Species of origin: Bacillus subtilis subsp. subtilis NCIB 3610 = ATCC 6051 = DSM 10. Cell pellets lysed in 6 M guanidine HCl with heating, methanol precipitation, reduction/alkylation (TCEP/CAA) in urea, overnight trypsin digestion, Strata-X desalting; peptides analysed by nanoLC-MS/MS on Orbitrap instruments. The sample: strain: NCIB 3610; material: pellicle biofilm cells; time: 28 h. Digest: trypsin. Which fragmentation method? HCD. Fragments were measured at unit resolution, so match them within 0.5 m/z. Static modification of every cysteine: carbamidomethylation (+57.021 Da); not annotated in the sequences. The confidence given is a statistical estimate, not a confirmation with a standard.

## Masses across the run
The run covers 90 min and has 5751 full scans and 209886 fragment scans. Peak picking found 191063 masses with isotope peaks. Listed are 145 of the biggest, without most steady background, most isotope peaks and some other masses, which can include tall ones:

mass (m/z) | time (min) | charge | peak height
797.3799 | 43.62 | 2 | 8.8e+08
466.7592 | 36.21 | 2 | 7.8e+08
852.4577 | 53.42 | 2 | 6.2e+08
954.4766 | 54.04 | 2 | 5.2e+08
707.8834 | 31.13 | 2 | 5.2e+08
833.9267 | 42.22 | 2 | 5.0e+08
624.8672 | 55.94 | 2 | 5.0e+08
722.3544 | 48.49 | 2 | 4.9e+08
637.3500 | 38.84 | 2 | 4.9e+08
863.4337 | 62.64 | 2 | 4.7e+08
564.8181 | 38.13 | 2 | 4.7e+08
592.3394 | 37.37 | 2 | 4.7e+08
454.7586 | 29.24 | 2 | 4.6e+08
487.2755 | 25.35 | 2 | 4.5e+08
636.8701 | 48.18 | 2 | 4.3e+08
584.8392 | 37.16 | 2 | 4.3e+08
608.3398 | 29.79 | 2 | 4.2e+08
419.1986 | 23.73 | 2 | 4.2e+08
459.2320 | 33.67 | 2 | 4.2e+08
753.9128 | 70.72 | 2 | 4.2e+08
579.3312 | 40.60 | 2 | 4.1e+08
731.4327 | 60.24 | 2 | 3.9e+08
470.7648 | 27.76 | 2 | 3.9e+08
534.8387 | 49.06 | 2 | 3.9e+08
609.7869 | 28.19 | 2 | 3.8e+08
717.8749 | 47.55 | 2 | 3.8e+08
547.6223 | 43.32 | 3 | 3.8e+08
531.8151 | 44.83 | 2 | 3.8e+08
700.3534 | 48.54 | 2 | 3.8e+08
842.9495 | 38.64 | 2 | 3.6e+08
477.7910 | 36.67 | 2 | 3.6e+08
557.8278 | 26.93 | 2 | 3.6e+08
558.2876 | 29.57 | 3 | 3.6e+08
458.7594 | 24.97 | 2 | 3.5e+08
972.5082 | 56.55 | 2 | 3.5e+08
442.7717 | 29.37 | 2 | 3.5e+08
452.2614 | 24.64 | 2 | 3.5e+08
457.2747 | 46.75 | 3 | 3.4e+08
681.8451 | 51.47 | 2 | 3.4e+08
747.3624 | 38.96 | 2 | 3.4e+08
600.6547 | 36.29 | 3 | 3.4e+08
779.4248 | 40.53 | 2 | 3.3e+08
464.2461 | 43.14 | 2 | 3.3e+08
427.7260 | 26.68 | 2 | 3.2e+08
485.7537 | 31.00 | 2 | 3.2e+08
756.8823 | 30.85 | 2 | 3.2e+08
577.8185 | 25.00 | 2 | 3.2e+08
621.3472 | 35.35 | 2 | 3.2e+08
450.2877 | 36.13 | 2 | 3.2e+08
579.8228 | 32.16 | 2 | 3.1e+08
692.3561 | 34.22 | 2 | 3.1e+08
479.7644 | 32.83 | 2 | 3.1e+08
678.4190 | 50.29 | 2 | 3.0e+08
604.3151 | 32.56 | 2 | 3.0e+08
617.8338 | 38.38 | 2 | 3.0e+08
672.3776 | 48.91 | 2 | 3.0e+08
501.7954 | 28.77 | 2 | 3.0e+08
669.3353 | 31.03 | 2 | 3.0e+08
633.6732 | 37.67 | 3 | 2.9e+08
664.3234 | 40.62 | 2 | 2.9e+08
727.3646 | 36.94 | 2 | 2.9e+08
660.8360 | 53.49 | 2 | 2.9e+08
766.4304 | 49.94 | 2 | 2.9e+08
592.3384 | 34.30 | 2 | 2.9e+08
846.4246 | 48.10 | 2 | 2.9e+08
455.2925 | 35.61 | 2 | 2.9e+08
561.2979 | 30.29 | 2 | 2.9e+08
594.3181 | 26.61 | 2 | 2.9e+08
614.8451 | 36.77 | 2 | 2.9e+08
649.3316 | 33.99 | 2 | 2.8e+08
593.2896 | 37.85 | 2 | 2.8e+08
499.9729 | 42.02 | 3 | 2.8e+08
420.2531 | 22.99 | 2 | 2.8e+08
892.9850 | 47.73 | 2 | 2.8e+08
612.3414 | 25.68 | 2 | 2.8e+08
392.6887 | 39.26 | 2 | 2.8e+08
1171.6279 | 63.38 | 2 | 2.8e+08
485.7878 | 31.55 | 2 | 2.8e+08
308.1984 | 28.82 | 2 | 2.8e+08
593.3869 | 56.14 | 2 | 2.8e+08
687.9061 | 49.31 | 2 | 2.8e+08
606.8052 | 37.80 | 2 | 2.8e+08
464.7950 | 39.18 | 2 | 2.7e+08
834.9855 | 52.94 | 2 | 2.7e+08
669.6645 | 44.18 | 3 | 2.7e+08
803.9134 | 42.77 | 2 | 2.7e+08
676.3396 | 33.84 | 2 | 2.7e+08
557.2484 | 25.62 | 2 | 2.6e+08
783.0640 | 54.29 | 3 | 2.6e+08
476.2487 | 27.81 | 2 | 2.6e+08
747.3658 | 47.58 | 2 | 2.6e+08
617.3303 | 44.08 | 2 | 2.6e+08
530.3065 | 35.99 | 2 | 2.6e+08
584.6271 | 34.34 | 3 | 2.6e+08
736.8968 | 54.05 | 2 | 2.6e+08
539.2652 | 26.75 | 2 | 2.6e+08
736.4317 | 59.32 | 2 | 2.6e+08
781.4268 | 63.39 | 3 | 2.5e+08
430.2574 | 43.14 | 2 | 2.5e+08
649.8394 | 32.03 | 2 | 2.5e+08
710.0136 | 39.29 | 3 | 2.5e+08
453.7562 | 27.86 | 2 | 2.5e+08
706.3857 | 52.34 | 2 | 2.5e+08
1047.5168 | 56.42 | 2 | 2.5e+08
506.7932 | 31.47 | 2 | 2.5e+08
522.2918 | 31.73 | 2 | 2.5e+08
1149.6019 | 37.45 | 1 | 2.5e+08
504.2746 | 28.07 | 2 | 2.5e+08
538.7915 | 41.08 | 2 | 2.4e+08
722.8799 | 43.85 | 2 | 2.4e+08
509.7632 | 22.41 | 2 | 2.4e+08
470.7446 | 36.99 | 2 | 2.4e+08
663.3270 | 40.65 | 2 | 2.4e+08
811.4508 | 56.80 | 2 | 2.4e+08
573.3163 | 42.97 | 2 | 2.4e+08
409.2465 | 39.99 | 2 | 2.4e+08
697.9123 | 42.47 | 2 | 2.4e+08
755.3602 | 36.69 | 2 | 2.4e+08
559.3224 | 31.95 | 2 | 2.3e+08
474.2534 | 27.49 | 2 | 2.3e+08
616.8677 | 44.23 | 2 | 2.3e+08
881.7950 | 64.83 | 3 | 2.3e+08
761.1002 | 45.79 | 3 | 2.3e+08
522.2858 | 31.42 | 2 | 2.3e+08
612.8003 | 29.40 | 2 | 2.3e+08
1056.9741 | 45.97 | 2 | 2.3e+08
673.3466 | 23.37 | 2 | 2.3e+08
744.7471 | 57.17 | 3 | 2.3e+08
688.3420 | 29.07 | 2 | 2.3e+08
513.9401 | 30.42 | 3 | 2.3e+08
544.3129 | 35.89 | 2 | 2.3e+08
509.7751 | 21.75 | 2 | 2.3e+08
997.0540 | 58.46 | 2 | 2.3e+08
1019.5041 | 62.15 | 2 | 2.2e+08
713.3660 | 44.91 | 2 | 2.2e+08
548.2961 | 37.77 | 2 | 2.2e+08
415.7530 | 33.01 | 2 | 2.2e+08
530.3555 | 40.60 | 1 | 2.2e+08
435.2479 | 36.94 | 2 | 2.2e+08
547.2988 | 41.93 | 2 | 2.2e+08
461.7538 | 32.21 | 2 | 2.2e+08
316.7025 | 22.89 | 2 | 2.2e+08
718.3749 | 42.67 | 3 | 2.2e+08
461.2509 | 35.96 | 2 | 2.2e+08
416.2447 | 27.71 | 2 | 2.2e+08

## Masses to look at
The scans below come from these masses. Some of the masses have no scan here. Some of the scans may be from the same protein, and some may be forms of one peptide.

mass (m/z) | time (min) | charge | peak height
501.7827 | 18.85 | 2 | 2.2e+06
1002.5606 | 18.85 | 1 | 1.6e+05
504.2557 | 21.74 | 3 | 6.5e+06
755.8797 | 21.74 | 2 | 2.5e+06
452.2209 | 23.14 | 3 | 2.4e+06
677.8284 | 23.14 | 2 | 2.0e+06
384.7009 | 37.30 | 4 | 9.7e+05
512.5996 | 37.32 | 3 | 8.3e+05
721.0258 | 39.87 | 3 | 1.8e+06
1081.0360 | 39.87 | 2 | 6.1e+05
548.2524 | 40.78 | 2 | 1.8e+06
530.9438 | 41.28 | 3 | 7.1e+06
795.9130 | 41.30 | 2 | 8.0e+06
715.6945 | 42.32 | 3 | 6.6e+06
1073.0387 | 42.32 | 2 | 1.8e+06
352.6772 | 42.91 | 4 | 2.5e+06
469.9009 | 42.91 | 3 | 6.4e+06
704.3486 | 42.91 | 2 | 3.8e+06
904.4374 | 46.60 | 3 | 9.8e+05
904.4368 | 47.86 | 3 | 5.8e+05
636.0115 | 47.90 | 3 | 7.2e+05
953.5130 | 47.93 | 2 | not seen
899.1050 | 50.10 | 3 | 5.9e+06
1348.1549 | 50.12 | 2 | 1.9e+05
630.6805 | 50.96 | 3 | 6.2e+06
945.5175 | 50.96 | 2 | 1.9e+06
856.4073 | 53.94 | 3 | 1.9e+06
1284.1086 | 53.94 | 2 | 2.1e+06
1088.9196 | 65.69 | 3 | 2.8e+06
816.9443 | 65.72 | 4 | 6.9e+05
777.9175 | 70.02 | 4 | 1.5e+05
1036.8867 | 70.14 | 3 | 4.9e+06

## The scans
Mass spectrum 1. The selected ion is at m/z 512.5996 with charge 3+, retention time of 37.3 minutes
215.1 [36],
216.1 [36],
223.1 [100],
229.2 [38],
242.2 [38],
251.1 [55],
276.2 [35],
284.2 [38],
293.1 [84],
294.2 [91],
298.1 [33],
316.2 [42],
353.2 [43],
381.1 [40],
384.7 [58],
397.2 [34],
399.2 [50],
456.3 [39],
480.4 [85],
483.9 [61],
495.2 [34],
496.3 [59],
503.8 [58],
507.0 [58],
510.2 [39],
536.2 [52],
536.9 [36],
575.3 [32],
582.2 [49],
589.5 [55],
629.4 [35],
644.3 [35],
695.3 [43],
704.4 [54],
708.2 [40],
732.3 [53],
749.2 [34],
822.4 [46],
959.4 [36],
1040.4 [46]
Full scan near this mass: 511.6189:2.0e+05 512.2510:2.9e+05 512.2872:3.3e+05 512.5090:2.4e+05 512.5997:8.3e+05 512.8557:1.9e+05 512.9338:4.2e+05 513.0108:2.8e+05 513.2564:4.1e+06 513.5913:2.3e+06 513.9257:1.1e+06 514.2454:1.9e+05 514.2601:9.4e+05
Explained peaks: y7^2+ 456.3; y11^2+ 704.4; b9^2+ 589.5; b11^2+ 695.3; y4 or b4 496.3; b8 or y8 1040.4
Leading candidate: KGFYEFMHHLVK
Match probability: 99%
Next best: none close
Protein: High-affinity zinc uptake system ATP-binding protein ZnuC (znuC, O34946)

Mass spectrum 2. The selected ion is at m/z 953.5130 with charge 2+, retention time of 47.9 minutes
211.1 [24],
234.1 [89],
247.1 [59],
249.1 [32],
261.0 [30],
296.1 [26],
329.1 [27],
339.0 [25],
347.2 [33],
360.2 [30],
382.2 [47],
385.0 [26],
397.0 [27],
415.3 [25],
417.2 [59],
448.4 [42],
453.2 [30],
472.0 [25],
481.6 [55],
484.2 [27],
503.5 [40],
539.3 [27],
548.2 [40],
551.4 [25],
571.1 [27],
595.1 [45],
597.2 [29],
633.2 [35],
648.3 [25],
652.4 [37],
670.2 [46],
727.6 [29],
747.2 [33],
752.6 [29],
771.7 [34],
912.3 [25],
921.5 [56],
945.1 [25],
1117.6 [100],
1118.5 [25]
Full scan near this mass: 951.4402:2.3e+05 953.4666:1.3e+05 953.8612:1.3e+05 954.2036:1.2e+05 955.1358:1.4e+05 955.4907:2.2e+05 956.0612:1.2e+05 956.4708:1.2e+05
Explained peaks: y2 234.1; y3 347.2; y4 448.4; y6 648.3; y10 1117.6; b2 247.1; b3 360.2; b4 417.2; b5 548.2; y10 M+1 1118.5
Leading candidate: VM(+15.99)LGMLKPWEGTVTISK
Match probability: 99%
Next best: none close
Protein: High-affinity zinc uptake system ATP-binding protein ZnuC (znuC, O34946)

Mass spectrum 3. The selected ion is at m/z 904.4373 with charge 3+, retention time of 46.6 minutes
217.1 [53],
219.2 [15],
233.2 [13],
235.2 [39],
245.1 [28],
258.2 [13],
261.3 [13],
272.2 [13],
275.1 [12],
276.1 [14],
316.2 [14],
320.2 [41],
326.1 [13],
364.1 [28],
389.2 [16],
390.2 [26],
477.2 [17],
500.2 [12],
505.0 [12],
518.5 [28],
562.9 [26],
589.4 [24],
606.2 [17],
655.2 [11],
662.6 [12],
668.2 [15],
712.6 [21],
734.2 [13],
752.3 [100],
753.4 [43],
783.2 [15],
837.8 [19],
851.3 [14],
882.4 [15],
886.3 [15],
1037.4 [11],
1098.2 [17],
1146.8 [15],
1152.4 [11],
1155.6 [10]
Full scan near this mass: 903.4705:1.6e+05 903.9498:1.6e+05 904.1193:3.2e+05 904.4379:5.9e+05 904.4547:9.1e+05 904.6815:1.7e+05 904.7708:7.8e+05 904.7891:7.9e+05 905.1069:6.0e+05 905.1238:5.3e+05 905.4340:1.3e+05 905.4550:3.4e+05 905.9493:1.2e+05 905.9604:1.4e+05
Explained peaks: y3 390.2; y4 505.0; y5 668.2; y6 783.2; y7 882.4; y8^2+ 477.2; y10 1155.6; y19^2+ 1098.2; b2 245.1; b3 316.2; y9-NH3 1037.4; b5-NH3 500.2; a2 217.1
Leading candidate: MLASNPDLLM(+15.99)LDEPTTAVDYDSRK
Match probability: 90%
Next best: none close
Protein: High-affinity zinc uptake system ATP-binding protein ZnuC (znuC, O34946)

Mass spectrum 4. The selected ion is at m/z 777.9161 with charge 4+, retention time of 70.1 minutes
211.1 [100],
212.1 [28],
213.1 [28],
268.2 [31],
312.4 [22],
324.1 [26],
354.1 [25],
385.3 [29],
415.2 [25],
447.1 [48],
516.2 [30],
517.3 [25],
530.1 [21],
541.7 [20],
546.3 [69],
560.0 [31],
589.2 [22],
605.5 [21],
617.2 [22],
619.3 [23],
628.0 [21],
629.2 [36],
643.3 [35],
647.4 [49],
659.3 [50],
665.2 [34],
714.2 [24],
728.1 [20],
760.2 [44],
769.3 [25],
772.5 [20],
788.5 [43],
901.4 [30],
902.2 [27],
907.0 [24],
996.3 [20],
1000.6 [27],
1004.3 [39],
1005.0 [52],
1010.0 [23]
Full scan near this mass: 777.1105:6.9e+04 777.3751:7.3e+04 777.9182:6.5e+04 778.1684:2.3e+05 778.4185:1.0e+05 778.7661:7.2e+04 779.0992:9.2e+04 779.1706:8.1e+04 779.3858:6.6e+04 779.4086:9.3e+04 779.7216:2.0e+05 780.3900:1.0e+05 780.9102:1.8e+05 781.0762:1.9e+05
Explained peaks: y4 447.1; y5 546.3; y6 659.3; y7 788.5; y8 901.4; y12^2+ 643.3; b4 385.3; b6 647.4; b19^2+ 1005.0; a6 619.3; y9 or b9 1000.6
Leading candidate: LTIGYVPQQISSFNAGFPSTVLELVQSGR
Match probability: 90%
Next best: none close
Protein: High-affinity zinc uptake system ATP-binding protein ZnuC (znuC, O34946)

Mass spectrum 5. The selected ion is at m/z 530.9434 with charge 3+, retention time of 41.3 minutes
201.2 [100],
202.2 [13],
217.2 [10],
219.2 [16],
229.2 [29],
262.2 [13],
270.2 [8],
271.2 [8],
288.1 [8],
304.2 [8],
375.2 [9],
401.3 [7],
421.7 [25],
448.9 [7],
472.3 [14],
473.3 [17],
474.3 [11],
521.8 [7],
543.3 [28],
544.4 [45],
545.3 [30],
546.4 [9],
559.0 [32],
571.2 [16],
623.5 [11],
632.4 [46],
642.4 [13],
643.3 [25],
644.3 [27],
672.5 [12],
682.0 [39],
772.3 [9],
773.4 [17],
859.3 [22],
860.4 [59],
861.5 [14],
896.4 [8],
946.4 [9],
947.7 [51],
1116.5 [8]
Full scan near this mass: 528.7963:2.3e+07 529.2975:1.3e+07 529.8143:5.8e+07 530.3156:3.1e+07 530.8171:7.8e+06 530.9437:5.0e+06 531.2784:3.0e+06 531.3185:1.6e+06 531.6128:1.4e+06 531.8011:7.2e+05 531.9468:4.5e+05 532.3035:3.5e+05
Explained peaks: y2 262.2; y3 375.2; y4 474.3; y5 571.2; y6 672.5; y8 896.4; y8^2+ 448.9; y10 1116.5; y10^2+ 559.0; y11^2+ 632.4; y12^2+ 682.0; b2 229.2; y11-H2O^2+ 623.5; a2 201.2
Leading candidate: DIVFGYSHTPVLDK
Match probability: 99%
Next best: none close
Protein: High-affinity zinc uptake system ATP-binding protein ZnuC (znuC, O34946)

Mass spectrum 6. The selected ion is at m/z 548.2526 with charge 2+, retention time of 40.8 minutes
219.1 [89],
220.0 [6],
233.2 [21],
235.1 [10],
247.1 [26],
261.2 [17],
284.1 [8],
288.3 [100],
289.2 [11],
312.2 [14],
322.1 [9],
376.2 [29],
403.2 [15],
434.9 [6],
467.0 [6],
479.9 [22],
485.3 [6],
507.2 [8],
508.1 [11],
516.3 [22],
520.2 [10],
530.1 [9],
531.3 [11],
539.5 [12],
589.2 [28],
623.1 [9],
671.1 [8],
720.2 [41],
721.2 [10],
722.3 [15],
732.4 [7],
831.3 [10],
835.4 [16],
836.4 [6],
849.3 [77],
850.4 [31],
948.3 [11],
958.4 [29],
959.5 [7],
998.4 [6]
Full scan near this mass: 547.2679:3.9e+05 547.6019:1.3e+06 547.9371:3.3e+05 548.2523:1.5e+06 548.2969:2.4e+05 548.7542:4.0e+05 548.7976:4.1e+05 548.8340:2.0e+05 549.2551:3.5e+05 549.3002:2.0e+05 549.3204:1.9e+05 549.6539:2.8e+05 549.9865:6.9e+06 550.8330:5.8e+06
Explained peaks: y2 288.3; y3 403.2; y4 589.2; y5 720.2; y6 849.3; y7 948.3; b2 247.1; b3 376.2; b4 507.2; y6-H2O 831.3; a2 219.1; parent-H2O^2+ 539.5; y5 M+1 721.2; y6 M+1 850.4
Leading candidate: M(+15.99)VEMWDLR
Match probability: 99%
Next best: none close
Protein: High-affinity zinc uptake system ATP-binding protein ZnuC (znuC, O34946)

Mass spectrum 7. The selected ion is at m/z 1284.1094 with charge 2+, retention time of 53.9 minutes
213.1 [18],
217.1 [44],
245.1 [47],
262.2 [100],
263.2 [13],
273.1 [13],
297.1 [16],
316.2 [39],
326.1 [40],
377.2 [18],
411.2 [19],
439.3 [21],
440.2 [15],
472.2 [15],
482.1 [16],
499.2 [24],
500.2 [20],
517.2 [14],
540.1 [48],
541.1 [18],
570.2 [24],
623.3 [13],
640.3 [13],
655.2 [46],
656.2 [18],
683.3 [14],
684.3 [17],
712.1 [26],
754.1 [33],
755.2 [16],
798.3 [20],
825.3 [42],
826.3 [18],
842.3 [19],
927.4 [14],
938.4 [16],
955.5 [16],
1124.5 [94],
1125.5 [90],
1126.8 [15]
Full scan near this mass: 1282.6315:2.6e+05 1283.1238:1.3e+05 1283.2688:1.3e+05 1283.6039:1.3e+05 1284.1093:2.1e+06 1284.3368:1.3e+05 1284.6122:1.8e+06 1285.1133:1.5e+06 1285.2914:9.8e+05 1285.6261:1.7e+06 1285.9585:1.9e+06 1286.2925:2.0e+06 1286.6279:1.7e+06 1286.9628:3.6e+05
Explained peaks: y2 262.2; y3 377.2; y4 540.1; y5 655.2; y6 754.1; y7 825.3; y10 1124.5; b2 245.1; b3 316.2; b5 517.2; b8 842.3; b9 955.5; b5-H2O 499.2; b7-NH3 712.1; b9-NH3 938.4; a2 217.1; a9 927.4; y4 M+1 541.1; y5 M+1 656.2; y6 M+1 755.2; y7 M+1 826.3
Leading candidate: MLASNPDLLMLDEPTTAVDYDSR
Match probability: 99%
Next best: none close
Protein: High-affinity zinc uptake system ATP-binding protein ZnuC (znuC, O34946)

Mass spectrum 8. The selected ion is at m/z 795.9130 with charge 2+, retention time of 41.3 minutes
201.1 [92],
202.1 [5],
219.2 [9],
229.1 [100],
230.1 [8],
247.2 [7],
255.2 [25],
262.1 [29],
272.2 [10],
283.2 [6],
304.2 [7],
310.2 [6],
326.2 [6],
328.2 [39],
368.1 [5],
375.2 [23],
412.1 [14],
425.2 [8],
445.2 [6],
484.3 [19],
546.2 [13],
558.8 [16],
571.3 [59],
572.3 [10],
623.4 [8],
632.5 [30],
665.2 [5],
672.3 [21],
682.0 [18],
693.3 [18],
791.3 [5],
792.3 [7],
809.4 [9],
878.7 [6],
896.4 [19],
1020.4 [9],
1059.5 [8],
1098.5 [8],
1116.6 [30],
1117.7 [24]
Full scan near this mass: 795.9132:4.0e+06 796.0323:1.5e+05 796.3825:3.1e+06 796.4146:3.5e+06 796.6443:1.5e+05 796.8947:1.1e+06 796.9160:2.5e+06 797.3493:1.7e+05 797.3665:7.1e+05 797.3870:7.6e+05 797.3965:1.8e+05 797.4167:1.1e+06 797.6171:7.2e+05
Same neutral mass as scan 5, at another charge and at about the same time. Shared peaks include scan 5's y3, y5, y6, y8, y10, y10^2+, y11^2+ and y12^2+.
Explained peaks: y2 262.1; y3 375.2; y5 571.3; y6 672.3; y7 809.4; y8 896.4; y9 1059.5; y10 1116.6; y10^2+ 558.8; y11^2+ 632.5; y12^2+ 682.0; b2 229.1; b3 328.2; b9 1020.4; y7-H2O 791.3; y7-NH3 792.3; y10-H2O 1098.5; y11-H2O^2+ 623.4; b3-H2O 310.2; a2 201.1; y5 M+1 572.3; y10 M+1 1117.7
Leading candidate: DIVFGYSHTPVLDK
Match probability: 99%
Next best: none close
Protein: High-affinity zinc uptake system ATP-binding protein ZnuC (znuC, O34946)

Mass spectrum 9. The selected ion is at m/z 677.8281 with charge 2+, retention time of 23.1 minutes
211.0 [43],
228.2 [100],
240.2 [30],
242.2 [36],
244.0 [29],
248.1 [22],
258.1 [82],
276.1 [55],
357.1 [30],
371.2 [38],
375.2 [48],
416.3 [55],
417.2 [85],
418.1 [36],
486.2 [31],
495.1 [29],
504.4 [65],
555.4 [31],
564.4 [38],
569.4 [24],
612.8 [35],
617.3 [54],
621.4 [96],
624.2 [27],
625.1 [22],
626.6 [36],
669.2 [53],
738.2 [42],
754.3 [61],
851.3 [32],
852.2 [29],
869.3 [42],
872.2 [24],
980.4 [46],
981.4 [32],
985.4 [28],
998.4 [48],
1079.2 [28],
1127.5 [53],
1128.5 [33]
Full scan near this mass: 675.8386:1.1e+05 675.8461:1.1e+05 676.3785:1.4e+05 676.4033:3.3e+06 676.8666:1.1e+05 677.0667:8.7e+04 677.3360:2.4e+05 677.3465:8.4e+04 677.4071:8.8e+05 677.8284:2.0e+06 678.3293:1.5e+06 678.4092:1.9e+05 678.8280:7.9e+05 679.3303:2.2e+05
Explained peaks: y2 276.1; y3 375.2; y5 617.3; y6 754.3; y7 869.3; y8 998.4; y9 1127.5; y9^2+ 564.4; y10^2+ 621.4; b2 228.2; b3 357.1; b4 486.2; b6 738.2; b7 851.3; b8 980.4; b2-NH3 211.0; b8 M+1 981.4; y9 M+1 1128.5
Leading candidate: LNEEDHLEVEK
Match probability: 99%
Next best: none close
Protein: High-affinity zinc uptake system ATP-binding protein ZnuC (znuC, O34946)

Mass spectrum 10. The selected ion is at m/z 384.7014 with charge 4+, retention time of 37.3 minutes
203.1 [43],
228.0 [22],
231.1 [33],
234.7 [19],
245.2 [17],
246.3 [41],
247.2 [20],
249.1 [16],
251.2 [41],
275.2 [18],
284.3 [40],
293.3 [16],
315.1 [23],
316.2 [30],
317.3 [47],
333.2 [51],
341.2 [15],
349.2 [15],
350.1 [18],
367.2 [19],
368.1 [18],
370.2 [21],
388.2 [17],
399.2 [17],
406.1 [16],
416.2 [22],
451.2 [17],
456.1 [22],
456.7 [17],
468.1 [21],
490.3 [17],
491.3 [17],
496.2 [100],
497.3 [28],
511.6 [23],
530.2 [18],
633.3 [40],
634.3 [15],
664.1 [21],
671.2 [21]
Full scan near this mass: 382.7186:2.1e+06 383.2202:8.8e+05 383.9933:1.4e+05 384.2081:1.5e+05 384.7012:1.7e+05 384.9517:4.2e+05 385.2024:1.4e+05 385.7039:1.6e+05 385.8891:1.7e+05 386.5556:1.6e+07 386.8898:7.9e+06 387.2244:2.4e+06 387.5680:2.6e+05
Explained peaks: y2 246.3; y5 633.3; y5^2+ 317.3; y7^2+ 456.1; b3 333.2; y3-H2O 341.2; b3-H2O 315.1; b4 or y4 496.2; y5 M+1 634.3
Leading candidate: KGFYEFMHHLVK
Match probability: 99%
Next best: none close
Protein: High-affinity zinc uptake system ATP-binding protein ZnuC (znuC, O34946)

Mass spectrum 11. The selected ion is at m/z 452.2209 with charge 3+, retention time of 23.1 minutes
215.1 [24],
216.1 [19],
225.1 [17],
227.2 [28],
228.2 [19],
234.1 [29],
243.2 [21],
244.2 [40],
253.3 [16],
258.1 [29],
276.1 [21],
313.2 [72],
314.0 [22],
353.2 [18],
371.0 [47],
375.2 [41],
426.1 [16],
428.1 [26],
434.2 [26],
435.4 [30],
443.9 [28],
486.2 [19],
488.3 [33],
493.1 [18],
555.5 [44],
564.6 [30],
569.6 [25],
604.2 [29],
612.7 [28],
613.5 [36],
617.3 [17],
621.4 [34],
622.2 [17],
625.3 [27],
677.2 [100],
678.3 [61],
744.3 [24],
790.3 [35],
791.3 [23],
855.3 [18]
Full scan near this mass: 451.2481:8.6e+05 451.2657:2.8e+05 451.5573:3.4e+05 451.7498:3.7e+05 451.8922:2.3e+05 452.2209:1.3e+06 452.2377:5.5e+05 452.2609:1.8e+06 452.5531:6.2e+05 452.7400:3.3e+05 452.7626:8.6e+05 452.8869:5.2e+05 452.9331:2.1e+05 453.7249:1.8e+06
Same neutral mass as scan 9, at another charge and at about the same time. Shared peaks include scan 9's b4, y2, y3, y5, y9^2+ and y10^2+.
Explained peaks: y2 276.1; y3 375.2; y5 617.3; y7^2+ 435.4; y9^2+ 564.6; y10^2+ 621.4; b4 486.2; y2-H2O 258.1; b7^2+ or y7-H2O^2+ 426.1
Leading candidate: LNEEDHLEVEK
Match probability: 99%
Next best: none close
Protein: High-affinity zinc uptake system ATP-binding protein ZnuC (znuC, O34946)

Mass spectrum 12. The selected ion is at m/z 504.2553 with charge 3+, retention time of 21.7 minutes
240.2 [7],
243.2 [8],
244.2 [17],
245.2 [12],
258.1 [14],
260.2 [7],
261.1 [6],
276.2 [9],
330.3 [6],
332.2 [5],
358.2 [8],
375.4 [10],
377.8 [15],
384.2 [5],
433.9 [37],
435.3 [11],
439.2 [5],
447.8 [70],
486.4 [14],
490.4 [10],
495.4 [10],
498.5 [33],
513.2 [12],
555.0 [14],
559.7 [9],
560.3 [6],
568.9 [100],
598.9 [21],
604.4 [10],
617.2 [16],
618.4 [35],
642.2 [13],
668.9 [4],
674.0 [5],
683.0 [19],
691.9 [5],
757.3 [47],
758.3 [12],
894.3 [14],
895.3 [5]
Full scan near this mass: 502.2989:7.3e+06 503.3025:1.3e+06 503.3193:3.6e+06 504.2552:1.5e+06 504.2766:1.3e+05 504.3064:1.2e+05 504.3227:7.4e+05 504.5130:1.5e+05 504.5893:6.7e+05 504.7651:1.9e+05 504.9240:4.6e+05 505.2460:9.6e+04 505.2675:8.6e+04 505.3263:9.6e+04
Compared with scan 9, the neutral mass is about 156.10 Da heavier. The peaks in common include that scan's y2 and y5. Moved by the same mass: that scan's b2 to 384.2 (b3 here), b3 to 513.2 (b4 here), b4 to 642.2 (b5 here), b6 to 894.3 (b7 here).
Explained peaks: y2 276.2; y5 617.2; y6^2+ 377.8; y7^2+ 435.3; b3 384.2; b4 513.2; b5 642.2; b6 757.3; b7 894.3; b7^2+ 447.8; b9^2+ 568.9; b10^2+ 618.4; b11^2+ 683.0; y2-H2O 258.1; y3-NH3 358.2; y11-H2O^2+ 668.9; b8-H2O^2+ 495.4; b9-H2O^2+ 559.7; parent-H2O^3+ 498.5; b6 M+1 758.3; b7 M+1 895.3
Leading candidate: RLNEEDHLEVEK
Match probability: 99%
Next best: none close
Protein: High-affinity zinc uptake system ATP-binding protein ZnuC (znuC, O34946)

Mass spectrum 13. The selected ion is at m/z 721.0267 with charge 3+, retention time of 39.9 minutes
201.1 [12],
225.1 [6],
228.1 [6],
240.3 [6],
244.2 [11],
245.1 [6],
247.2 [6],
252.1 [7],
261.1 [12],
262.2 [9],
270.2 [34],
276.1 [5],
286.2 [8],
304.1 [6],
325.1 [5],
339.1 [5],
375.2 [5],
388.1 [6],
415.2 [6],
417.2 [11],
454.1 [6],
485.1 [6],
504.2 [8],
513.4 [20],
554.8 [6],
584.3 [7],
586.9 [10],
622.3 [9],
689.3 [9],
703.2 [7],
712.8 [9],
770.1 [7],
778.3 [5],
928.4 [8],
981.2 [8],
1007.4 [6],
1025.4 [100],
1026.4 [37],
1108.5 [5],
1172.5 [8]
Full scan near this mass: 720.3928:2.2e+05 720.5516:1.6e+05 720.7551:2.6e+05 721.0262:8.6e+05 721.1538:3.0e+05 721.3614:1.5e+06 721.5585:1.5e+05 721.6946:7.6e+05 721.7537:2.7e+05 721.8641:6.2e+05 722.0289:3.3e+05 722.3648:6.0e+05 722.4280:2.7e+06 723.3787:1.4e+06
Explained peaks: y3 375.2; y6 778.3; y11^2+ 689.3; y16^2+ 981.2; b2 201.1; y2-H2O 244.2
Leading candidate: TVVM(+15.99)VTHEQNEVQQFLDK
Match probability: 90%
Next best: none close
Protein: High-affinity zinc uptake system ATP-binding protein ZnuC (znuC, O34946)

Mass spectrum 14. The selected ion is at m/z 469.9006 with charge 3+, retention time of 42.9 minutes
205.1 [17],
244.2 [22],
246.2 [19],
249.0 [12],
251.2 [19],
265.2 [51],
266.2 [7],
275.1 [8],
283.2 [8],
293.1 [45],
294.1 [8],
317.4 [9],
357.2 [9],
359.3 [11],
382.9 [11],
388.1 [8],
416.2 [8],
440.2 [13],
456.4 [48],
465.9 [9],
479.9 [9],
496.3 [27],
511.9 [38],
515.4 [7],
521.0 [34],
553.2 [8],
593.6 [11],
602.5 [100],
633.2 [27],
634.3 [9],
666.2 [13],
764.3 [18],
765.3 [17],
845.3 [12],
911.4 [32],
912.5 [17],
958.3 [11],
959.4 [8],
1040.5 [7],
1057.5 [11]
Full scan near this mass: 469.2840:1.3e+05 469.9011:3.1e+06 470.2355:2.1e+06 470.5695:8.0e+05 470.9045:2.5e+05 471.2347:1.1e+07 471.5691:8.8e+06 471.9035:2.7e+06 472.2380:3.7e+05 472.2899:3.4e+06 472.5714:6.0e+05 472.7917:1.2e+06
Against scan 10, the neutral mass is about 128.10 Da lighter. Shared peaks include that scan's y2, y5, y5^2+ and y7^2+. Moved by the same mass: that scan's b3 to 205.1 (b2 here).
Explained peaks: y2 246.2; y3 359.3; y4 496.3; y5 633.2; y5^2+ 317.4; y6 764.3; y6^2+ 382.9; y7 911.4; y7^2+ 456.4; y8 1040.5; y8^2+ 521.0; y9^2+ 602.5; b2 205.1; y8-H2O^2+ 511.9; y5 M+1 634.3; y7 M+1 912.5
Leading candidate: GFYEFMHHLVK
Match probability: 99%
Next best: none close
Protein: High-affinity zinc uptake system ATP-binding protein ZnuC (znuC, O34946)

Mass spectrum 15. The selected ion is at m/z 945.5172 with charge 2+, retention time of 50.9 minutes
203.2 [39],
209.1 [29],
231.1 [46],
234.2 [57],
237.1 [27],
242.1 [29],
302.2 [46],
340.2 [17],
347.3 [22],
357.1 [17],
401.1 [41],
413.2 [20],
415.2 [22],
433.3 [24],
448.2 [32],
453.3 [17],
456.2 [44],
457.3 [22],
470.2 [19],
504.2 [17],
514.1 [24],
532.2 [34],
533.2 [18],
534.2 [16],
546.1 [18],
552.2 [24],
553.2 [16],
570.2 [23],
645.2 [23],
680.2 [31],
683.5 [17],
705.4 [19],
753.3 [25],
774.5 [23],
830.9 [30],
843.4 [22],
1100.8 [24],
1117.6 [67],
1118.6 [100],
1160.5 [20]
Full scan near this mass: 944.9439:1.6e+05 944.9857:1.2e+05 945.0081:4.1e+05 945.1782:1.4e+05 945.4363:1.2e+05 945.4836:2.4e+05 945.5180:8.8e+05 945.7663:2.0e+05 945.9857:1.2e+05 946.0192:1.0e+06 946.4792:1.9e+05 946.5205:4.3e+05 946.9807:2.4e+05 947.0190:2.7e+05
Against scan 2, this peptide measures about 15.99 Da lighter. The peaks in common include that scan's y2, y3, y4 and y10. Moved by the same mass: that scan's b2 to 231.1, b4 to 401.1, b5 to 532.2.
Explained peaks: y2 234.2; y3 347.3; y4 448.2; y7 705.4; y10 1117.6; y12^2+ 680.2; b2 231.1; b4 401.1; b5 532.2; b6 645.2; b5-H2O 514.1; a2 203.2; a5 504.2
Leading candidate: VMLGMLKPWEGTVTISK
Match probability: 99%
Next best: none close
Protein: High-affinity zinc uptake system ATP-binding protein ZnuC (znuC, O34946)

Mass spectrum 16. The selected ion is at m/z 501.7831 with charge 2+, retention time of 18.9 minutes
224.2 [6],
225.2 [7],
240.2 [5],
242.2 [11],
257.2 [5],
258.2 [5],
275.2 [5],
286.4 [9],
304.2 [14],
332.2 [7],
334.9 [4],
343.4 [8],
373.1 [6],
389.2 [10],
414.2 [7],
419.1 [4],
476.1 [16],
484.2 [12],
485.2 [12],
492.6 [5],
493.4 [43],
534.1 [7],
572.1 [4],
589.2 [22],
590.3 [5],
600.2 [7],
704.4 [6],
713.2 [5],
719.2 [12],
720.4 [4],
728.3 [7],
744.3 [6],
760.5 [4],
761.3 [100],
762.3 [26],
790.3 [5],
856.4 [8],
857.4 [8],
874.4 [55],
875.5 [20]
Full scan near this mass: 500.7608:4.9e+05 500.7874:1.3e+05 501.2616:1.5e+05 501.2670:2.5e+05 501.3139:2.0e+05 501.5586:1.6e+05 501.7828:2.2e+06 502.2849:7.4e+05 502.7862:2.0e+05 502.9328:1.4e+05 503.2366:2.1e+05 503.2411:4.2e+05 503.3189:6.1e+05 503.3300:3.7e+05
Explained peaks: y2 275.2; y3 332.2; y4 389.2; y5 476.1; y6 589.2; y7 704.4; y8 761.3; y9 874.4; b2 242.2; b4 414.2; b8 728.3; b9 856.4; y2-H2O 257.2; y2-NH3 258.2; y8-NH3 744.3; b2-H2O 224.2; b2-NH3 225.2; y6 M+1 590.3; y8 M+1 762.3; y9 M+1 875.5
Leading candidate: KIGDLSGGQK
Match probability: 99%
Next best: none close
Protein: High-affinity zinc uptake system ATP-binding protein ZnuC (znuC, O34946)

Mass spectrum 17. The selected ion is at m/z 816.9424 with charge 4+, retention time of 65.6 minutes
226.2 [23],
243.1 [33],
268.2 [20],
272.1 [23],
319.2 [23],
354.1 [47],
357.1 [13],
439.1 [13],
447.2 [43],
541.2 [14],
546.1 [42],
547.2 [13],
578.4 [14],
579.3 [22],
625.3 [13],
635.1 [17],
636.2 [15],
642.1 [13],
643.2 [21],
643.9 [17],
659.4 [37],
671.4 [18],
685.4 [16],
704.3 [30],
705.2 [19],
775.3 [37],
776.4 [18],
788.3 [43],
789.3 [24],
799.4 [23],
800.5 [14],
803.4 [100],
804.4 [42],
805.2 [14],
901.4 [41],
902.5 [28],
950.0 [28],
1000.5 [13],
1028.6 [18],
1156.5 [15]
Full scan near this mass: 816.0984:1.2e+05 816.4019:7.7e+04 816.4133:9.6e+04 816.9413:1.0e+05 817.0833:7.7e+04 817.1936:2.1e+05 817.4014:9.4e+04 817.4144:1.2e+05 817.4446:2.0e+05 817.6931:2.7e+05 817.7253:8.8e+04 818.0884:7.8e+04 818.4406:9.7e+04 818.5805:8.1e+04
Compared with scan 4, the neutral mass is about 156.11 Da heavier. Shared peaks include scan 4's y4, y5, y6, y7, y8 and y12^2+. Moved by the same mass: scan 4's b4 to 541.2 (b5 here), b6 to 803.4 (b7 here).
Explained peaks: y3 319.2; y4 447.2; y5 546.1; y6 659.4; y7 788.3; y8 901.4; y9 1000.5; y12^2+ 643.2; b4^2+ 243.1; b5 541.2; b6 704.3; b7 803.4; b9 1028.6; b10 1156.5; b10^2+ 579.3; b3-NH3 354.1; y5 M+1 547.2; y7 M+1 789.3; b7 M+1 804.4; y8 M+1 902.5
Leading candidate: RLTIGYVPQQISSFNAGFPSTVLELVQSGR
Match probability: 99%
Next best: none close
Protein: High-affinity zinc uptake system ATP-binding protein ZnuC (znuC, O34946)

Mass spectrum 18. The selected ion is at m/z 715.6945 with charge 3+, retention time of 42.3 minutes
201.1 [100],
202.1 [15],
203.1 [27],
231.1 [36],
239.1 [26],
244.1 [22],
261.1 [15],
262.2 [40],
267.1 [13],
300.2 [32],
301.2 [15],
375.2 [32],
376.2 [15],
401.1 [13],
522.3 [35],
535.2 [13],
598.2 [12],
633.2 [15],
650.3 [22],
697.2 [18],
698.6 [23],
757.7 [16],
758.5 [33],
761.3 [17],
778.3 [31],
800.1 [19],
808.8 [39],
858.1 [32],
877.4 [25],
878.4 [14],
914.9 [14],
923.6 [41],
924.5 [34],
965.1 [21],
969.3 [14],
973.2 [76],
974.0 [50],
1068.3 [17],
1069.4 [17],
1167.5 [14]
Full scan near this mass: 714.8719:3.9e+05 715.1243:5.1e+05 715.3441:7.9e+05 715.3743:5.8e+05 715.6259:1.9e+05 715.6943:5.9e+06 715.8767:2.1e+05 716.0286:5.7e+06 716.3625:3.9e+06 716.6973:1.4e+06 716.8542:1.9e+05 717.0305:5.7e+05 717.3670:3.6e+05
Relative to scan 13, the neutral mass is about 16.00 Da lighter. Shared peaks include that scan's b2, y3 and y6. Shifted by that mass, divided by the ion's charge: that scan's y16^2+ to 973.2.
Explained peaks: y2 262.2; y3 375.2; y4 522.3; y5 650.3; y6 778.3; y7 877.4; y12^2+ 757.7; y13^2+ 808.8; y14^2+ 858.1; y15^2+ 923.6; y16^2+ 973.2; b2 201.1; b3 300.2; y2-H2O 244.1; y6-NH3 761.3; y7 M+1 878.4
Leading candidate: TVVMVTHEQNEVQQFLDK
Match probability: 99%
Next best: none close
Protein: High-affinity zinc uptake system ATP-binding protein ZnuC (znuC, O34946)

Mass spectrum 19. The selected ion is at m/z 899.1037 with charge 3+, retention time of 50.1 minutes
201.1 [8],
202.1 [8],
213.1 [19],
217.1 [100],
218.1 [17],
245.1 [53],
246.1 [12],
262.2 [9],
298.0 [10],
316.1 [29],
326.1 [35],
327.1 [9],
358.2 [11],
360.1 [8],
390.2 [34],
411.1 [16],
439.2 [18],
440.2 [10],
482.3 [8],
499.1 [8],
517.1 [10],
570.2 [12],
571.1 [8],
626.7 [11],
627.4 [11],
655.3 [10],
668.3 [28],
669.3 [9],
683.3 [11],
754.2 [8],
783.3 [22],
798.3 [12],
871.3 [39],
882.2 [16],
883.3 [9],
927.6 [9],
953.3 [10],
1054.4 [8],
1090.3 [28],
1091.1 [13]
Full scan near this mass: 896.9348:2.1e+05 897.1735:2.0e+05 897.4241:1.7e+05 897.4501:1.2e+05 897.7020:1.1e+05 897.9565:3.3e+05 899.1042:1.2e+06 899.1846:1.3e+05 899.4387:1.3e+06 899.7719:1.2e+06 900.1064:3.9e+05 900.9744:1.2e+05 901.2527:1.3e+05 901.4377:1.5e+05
Against scan 3, this peptide measures about 16.00 Da lighter. The peaks in common include that scan's b2, b3, y3, y5 and y6. Shifted by that mass, divided by the ion's charge: that scan's y19^2+ to 1090.3.
Explained peaks: y3 390.2; y5 668.3; y6 783.3; y8 953.3; y9 1054.4; y15^2+ 871.3; y16^2+ 927.6; y19^2+ 1090.3; b2 245.1; b3 316.1; b5 517.1; b5-H2O 499.1; a2 217.1; y5 M+1 669.3
Leading candidate: MLASNPDLLMLDEPTTAVDYDSRK
Match probability: 99%
Next best: none close
Protein: High-affinity zinc uptake system ATP-binding protein ZnuC (znuC, O34946)

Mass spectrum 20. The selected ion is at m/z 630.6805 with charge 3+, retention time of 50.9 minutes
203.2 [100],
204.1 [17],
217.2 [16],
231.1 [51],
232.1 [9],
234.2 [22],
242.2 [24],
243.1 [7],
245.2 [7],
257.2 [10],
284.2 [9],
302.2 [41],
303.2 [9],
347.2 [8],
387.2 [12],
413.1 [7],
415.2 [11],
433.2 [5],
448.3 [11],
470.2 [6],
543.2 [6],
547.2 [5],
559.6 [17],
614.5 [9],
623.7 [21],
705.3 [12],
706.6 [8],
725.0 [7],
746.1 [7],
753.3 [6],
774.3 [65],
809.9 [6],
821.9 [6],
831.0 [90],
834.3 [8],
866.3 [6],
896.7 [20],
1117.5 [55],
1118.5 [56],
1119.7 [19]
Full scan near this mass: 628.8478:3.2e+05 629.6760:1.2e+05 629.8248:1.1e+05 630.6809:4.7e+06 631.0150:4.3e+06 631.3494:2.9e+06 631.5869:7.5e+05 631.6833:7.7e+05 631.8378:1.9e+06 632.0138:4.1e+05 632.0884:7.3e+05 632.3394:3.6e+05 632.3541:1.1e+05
The same neutral mass as scan 15, in a different charge state and at about the same time. Shared peaks include that scan's b2, y2, y3, y4, y7 and y10.
Explained peaks: y2 234.2; y3 347.2; y4 448.3; y5 547.2; y7 705.3; y8 834.3; y10 1117.5; y10^2+ 559.6; y11^2+ 623.7; y14^2+ 774.3; b2 231.1; b7^2+ 387.2; y11-H2O^2+ 614.5; a2 203.2
Leading candidate: VMLGMLKPWEGTVTISK
Match probability: 99%
Next best: none close
Protein: High-affinity zinc uptake system ATP-binding protein ZnuC (znuC, O34946)

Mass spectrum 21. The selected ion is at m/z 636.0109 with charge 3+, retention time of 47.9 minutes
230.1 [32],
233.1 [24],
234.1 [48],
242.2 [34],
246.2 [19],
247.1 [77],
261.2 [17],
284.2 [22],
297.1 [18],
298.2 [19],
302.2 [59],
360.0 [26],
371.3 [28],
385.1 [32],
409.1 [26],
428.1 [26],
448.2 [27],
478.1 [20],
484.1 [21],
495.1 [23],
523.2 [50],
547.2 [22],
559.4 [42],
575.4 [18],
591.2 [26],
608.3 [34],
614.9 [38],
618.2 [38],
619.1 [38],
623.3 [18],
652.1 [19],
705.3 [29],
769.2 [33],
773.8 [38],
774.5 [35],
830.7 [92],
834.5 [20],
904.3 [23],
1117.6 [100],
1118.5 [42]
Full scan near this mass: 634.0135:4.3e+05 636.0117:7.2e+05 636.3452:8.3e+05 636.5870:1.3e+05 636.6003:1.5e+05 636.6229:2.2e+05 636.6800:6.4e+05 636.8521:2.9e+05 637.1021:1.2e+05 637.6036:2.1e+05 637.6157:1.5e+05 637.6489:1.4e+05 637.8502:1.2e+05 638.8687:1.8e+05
Same neutral mass as scan 2, in a different charge state and at about the same time. Shared peaks include scan 2's b2, b3, y2, y4 and y10.
Explained peaks: y2 234.1; y4 448.2; y5 547.2; y7 705.3; y8 834.5; y10 1117.6; y10^2+ 559.4; y11^2+ 623.3; y14^2+ 773.8; y15^2+ 830.7; y16^2+ 904.3; b2 247.1; b3 360.0; y10 M+1 1118.5
Leading candidate: VM(+15.99)LGMLKPWEGTVTISK
Match probability: 99%
Next best: none close
Protein: High-affinity zinc uptake system ATP-binding protein ZnuC (znuC, O34946)

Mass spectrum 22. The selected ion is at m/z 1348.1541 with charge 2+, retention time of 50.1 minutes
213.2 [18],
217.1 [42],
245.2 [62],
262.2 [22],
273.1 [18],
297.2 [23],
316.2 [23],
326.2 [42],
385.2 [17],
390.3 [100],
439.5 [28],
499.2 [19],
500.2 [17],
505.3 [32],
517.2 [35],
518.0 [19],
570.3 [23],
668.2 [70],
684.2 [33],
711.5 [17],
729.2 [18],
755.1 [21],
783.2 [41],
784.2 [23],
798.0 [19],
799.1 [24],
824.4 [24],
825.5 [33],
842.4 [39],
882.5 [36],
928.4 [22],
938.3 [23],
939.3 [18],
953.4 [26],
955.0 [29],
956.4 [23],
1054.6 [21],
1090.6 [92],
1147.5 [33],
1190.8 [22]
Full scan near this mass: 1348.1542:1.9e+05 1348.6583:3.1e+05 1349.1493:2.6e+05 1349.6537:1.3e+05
The same neutral mass as scan 19, in a different charge state and at about the same time. The peaks in common include scan 19's b2, b3, b5, y3, y5, y6, y8 and y9.
Explained peaks: y3 390.3; y4 505.3; y5 668.2; y6 783.2; y7 882.5; y8 953.4; y9 1054.6; y20^2+ 1147.5; y21^2+ 1190.8; b2 245.2; b3 316.2; b5 517.2; b7 729.2; b8 842.4; b4-H2O 385.2; b5-H2O 499.2; b7-H2O 711.5; b8-H2O 824.4; b8-NH3 825.5; b9-NH3 938.3; a2 217.1; y6 M+1 784.2
Leading candidate: MLASNPDLLMLDEPTTAVDYDSRK
Match probability: 99%
Next best: none close
Protein: High-affinity zinc uptake system ATP-binding protein ZnuC (znuC, O34946)

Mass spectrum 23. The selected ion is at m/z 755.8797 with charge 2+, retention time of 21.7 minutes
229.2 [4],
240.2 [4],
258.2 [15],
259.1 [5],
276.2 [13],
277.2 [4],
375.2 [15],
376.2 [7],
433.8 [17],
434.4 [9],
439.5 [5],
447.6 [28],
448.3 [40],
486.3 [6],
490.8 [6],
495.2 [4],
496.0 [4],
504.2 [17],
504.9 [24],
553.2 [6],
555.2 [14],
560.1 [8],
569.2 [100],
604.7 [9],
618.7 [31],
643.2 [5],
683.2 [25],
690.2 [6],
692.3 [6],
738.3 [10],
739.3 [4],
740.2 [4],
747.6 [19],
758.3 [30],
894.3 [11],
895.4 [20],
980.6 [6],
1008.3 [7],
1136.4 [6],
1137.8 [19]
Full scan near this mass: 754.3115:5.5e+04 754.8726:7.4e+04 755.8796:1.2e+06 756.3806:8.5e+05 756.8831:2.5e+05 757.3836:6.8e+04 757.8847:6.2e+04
Same neutral mass as scan 12, in a different charge state and at about the same time. The peaks in common include scan 12's b7, b7^2+, b9^2+, b10^2+, b11^2+ and y2.
Explained peaks: y2 276.2; y3 375.2; y4 504.2; b7 894.3; b7^2+ 447.6; b9 1136.4; b9^2+ 569.2; b10^2+ 618.7; b11^2+ 683.2; y2-H2O 258.2; y4-H2O 486.3; y8-H2O^2+ 490.8; y9-H2O^2+ 555.2; b4-H2O 495.2; b6-NH3 740.2; parent-NH3^2+ 747.6
Leading candidate: RLNEEDHLEVEK
Match probability: 90%
Next best: none close
Protein: High-affinity zinc uptake system ATP-binding protein ZnuC (znuC, O34946)

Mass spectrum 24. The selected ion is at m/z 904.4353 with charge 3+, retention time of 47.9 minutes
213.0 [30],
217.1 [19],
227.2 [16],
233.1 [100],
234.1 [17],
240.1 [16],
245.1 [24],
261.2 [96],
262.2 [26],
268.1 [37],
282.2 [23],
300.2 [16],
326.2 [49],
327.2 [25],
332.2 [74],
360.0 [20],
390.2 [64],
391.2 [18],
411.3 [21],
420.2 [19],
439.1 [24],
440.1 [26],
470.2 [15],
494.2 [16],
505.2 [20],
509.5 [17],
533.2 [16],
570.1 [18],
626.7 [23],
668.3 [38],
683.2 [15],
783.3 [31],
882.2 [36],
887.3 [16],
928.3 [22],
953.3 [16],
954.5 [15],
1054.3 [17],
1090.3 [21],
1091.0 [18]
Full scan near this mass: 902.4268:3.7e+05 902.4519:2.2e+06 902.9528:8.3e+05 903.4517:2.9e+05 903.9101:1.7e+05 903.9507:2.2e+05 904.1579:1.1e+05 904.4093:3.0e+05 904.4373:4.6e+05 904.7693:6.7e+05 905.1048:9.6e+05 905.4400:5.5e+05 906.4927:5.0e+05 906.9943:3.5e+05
Same precursor as scan 3. A modification may sit on another residue here, which would move the fragments between the two sites. Shared peaks include that scan's y3, y4, y5, y6 and y7.
Explained peaks: y3 390.2; y4 505.2; y5 668.3; y6 783.3; y7 882.2; y9 1054.3; y11^2+ 626.7; y19^2+ 1090.3; b2 261.2; b3 332.2; b5 533.2; a2 233.1
Leading candidate: M(+15.99)LASNPDLLMLDEPTTAVDYDSRK
Match probability: 90%
Next best: none close
Protein: High-affinity zinc uptake system ATP-binding protein ZnuC (znuC, O34946)

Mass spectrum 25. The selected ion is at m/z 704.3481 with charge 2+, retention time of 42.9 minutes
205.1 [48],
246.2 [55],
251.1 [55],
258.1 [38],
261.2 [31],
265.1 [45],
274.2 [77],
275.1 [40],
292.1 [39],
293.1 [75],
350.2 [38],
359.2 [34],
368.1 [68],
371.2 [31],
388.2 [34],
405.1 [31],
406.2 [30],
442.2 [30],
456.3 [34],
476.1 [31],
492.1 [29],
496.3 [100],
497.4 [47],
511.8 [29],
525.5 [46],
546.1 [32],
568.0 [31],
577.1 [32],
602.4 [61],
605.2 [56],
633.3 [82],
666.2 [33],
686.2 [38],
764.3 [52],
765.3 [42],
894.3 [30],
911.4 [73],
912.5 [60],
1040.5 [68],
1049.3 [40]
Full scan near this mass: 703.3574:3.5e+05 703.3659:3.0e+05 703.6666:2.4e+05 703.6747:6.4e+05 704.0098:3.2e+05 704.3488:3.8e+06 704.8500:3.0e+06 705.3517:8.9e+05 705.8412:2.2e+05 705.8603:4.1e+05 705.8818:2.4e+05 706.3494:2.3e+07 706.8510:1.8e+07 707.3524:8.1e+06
The same neutral mass as scan 14, at another charge and at about the same time. Shared peaks include scan 14's y3, y4, y5, y6, y7, y7^2+, y8 and y9^2+.
Explained peaks: y2 246.2; y3 359.2; y4 496.3; y5 633.3; y6 764.3; y7 911.4; y7^2+ 456.3; y8 1040.5; y9^2+ 602.4; b2 205.1; b3 368.1; b8 1049.3; y8-H2O^2+ 511.8; b7-H2O 894.3
Leading candidate: GFYEFMHHLVK
Match probability: 99%
Next best: none close
Protein: High-affinity zinc uptake system ATP-binding protein ZnuC (znuC, O34946)

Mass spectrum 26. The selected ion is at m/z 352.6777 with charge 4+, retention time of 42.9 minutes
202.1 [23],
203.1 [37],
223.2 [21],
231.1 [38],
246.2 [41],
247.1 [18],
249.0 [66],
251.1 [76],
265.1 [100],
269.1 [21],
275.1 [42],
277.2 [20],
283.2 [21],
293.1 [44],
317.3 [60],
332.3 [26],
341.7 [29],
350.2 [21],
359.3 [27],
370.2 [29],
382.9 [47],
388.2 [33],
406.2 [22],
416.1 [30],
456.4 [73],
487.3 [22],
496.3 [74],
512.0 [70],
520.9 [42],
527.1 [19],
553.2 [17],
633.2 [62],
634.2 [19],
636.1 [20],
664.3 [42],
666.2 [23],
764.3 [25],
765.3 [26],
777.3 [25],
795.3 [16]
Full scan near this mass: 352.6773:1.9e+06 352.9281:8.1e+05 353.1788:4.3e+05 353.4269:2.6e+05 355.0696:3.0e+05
The same neutral mass as scan 25, at another charge and at about the same time. The peaks in common include that scan's y2, y3, y4, y5, y6 and y7^2+.
Explained peaks: y2 246.2; y3 359.3; y4 496.3; y5 633.2; y5^2+ 317.3; y6 764.3; y6^2+ 382.9; y7^2+ 456.4; y8^2+ 520.9; b6^2+ 388.2; b3-H2O 350.2; y5 M+1 634.2
Leading candidate: GFYEFMHHLVK
Match probability: 99%
Next best: none close
Protein: High-affinity zinc uptake system ATP-binding protein ZnuC (znuC, O34946)

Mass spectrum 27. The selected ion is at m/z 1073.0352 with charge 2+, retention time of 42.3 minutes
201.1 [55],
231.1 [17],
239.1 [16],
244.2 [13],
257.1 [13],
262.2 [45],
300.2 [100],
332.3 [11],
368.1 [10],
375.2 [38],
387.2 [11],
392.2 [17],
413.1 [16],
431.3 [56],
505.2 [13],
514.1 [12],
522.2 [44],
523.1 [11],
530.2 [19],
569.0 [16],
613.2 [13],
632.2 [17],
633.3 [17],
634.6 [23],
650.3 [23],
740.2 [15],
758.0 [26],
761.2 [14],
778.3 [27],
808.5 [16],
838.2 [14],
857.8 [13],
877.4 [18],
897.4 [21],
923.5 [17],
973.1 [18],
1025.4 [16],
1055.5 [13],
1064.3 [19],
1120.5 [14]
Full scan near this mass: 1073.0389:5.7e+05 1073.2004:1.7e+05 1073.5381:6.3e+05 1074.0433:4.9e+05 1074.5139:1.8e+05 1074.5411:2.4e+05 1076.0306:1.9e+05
Same neutral mass as scan 18, in a different charge state and at about the same time. Shared peaks include that scan's y5, y6, y7, y12^2+, y13^2+, y14^2+, y15^2+ and y16^2+.
Explained peaks: y2 262.2; y3 375.2; y4 522.2; y5 650.3; y6 778.3; y7 877.4; y9 1120.5; y12^2+ 758.0; y13^2+ 808.5; y14^2+ 857.8; y15^2+ 923.5; y16^2+ 973.1; b2 201.1; b3 300.2; b4 431.3; b5 530.2; b8 897.4; b9 1025.4; y4-NH3 505.2; y5-H2O 632.2; y5-NH3 633.3; b4-H2O 413.1; b6-H2O 613.2; parent-H2O^2+ 1064.3; y4 M+1 523.1
Leading candidate: TVVMVTHEQNEVQQFLDK
Match probability: 99%
Next best: none close
Protein: High-affinity zinc uptake system ATP-binding protein ZnuC (znuC, O34946)

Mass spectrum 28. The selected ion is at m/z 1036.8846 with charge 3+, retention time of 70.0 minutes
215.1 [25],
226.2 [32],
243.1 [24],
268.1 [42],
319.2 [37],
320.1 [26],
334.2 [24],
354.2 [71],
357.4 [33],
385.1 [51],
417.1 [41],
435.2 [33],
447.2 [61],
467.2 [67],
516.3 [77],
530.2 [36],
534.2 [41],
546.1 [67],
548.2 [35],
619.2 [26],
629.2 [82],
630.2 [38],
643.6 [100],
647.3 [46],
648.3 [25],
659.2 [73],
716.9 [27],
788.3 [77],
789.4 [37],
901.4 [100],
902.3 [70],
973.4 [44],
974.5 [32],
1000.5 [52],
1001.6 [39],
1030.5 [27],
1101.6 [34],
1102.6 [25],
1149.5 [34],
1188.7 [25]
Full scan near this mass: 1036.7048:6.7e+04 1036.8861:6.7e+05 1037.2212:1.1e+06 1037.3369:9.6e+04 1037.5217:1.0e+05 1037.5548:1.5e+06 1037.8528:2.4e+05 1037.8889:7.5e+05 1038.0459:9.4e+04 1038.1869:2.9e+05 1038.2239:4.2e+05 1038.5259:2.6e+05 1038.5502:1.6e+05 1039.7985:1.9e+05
The same neutral mass as scan 4, at another charge and at about the same time. The peaks in common include that scan's b4, b6, y4, y5, y6, y7 and y8.
Explained peaks: y3 319.2; y4 447.2; y5 546.1; y6 659.2; y7 788.3; y8 901.4; y10 1101.6; y11 1188.7; y13^2+ 716.9; b2 215.1; b4 385.1; b5 548.2; b6 647.3; b5-H2O 530.2; b6-H2O 629.2; a6 619.2; y9 or b9 1000.5; b6-H2O M+1 630.2; b6 M+1 648.3; y7 M+1 789.4; y8 M+1 902.3; y10 M+1 1102.6
Leading candidate: LTIGYVPQQISSFNAGFPSTVLELVQSGR
Match probability: 99%
Next best: none close
Protein: High-affinity zinc uptake system ATP-binding protein ZnuC (znuC, O34946)

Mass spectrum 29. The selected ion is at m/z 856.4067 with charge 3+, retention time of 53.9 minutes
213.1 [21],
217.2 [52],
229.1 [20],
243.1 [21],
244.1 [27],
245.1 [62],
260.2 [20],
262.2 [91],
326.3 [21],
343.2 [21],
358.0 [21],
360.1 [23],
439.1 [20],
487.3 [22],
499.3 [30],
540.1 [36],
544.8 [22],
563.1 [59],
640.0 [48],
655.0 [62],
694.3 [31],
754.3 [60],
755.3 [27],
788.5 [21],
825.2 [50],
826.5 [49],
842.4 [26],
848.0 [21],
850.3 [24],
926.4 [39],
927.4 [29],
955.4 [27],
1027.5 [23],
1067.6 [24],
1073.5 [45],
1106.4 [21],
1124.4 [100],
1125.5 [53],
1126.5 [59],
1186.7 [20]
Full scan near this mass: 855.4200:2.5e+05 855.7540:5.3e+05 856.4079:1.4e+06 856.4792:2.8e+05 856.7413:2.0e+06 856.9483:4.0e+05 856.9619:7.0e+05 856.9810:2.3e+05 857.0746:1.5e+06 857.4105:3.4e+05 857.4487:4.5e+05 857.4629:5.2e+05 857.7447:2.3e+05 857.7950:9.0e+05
The same neutral mass as scan 7, at another charge and at about the same time. The peaks in common include that scan's b2, b8, b9, y2, y4, y6, y7 and y10.
Explained peaks: y2 262.2; y4 540.1; y6 754.3; y7 825.2; y8 926.4; y9 1027.5; y10 1124.4; y20^2+ 1126.5; b2 245.1; b8 842.4; b9 955.4; y2-H2O 244.1; y3-NH3 360.1; y10-H2O 1106.4; a2 217.2; parent-H2O^3+ 850.3; y6 M+1 755.3; y8 M+1 927.4; y10 M+1 1125.5
Leading candidate: MLASNPDLLMLDEPTTAVDYDSR
Match probability: 99%
Next best: none close
Protein: High-affinity zinc uptake system ATP-binding protein ZnuC (znuC, O34946)

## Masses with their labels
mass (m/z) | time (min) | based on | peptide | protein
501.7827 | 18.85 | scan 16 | KIGDLSGGQK | znuC
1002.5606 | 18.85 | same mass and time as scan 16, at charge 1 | KIGDLSGGQK | znuC
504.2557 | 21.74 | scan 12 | RLNEEDHLEVEK | znuC
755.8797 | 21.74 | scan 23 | RLNEEDHLEVEK | znuC
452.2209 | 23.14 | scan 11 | LNEEDHLEVEK | znuC
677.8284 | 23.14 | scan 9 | LNEEDHLEVEK | znuC
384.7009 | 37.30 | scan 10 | KGFYEFMHHLVK | znuC
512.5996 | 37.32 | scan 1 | KGFYEFMHHLVK | znuC
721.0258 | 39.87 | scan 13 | TVVM(+15.99)VTHEQNEVQQFLDK | znuC
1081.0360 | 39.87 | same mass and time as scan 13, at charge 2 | TVVM(+15.99)VTHEQNEVQQFLDK | znuC
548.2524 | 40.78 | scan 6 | M(+15.99)VEMWDLR | znuC
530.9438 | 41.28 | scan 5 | DIVFGYSHTPVLDK | znuC
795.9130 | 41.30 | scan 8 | DIVFGYSHTPVLDK | znuC
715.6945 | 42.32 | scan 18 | TVVMVTHEQNEVQQFLDK | znuC
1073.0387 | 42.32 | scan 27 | TVVMVTHEQNEVQQFLDK | znuC
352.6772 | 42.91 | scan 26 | GFYEFMHHLVK | znuC
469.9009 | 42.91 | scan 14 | GFYEFMHHLVK | znuC
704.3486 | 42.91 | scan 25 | GFYEFMHHLVK | znuC
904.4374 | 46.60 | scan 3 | MLASNPDLLM(+15.99)LDEPTTAVDYDSRK | znuC
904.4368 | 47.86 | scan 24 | M(+15.99)LASNPDLLMLDEPTTAVDYDSRK | znuC
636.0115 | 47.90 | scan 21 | VM(+15.99)LGMLKPWEGTVTISK | znuC
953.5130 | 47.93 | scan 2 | VM(+15.99)LGMLKPWEGTVTISK | znuC
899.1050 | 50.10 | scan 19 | MLASNPDLLMLDEPTTAVDYDSRK | znuC
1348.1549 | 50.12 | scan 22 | MLASNPDLLMLDEPTTAVDYDSRK | znuC
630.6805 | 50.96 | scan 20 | VMLGMLKPWEGTVTISK | znuC
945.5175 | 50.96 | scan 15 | VMLGMLKPWEGTVTISK | znuC
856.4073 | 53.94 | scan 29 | MLASNPDLLMLDEPTTAVDYDSR | znuC
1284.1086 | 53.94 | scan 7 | MLASNPDLLMLDEPTTAVDYDSR | znuC
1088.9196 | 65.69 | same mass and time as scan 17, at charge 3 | RLTIGYVPQQISSFNAGFPSTVLELVQSGR | znuC
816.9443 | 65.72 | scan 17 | RLTIGYVPQQISSFNAGFPSTVLELVQSGR | znuC
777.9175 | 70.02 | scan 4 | LTIGYVPQQISSFNAGFPSTVLELVQSGR | znuC
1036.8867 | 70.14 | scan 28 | LTIGYVPQQISSFNAGFPSTVLELVQSGR | znuC

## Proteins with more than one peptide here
- Scans 1, 2, 3, 4, 5, 6, 7, 8, 9, 10, 11, 12, 13, 14, 15, 16, 17, 18, 19, 20, 21, 22, 23, 24, 25, 26, 27, 28 and 29: 13 peptides of High-affinity zinc uptake system ATP-binding protein ZnuC (znuC, O34946). These scans cover residues 8-21, 48-64, 71-100, 109-120, 124-131, 134-143, 151-185 and 190-207 of its 231 residues.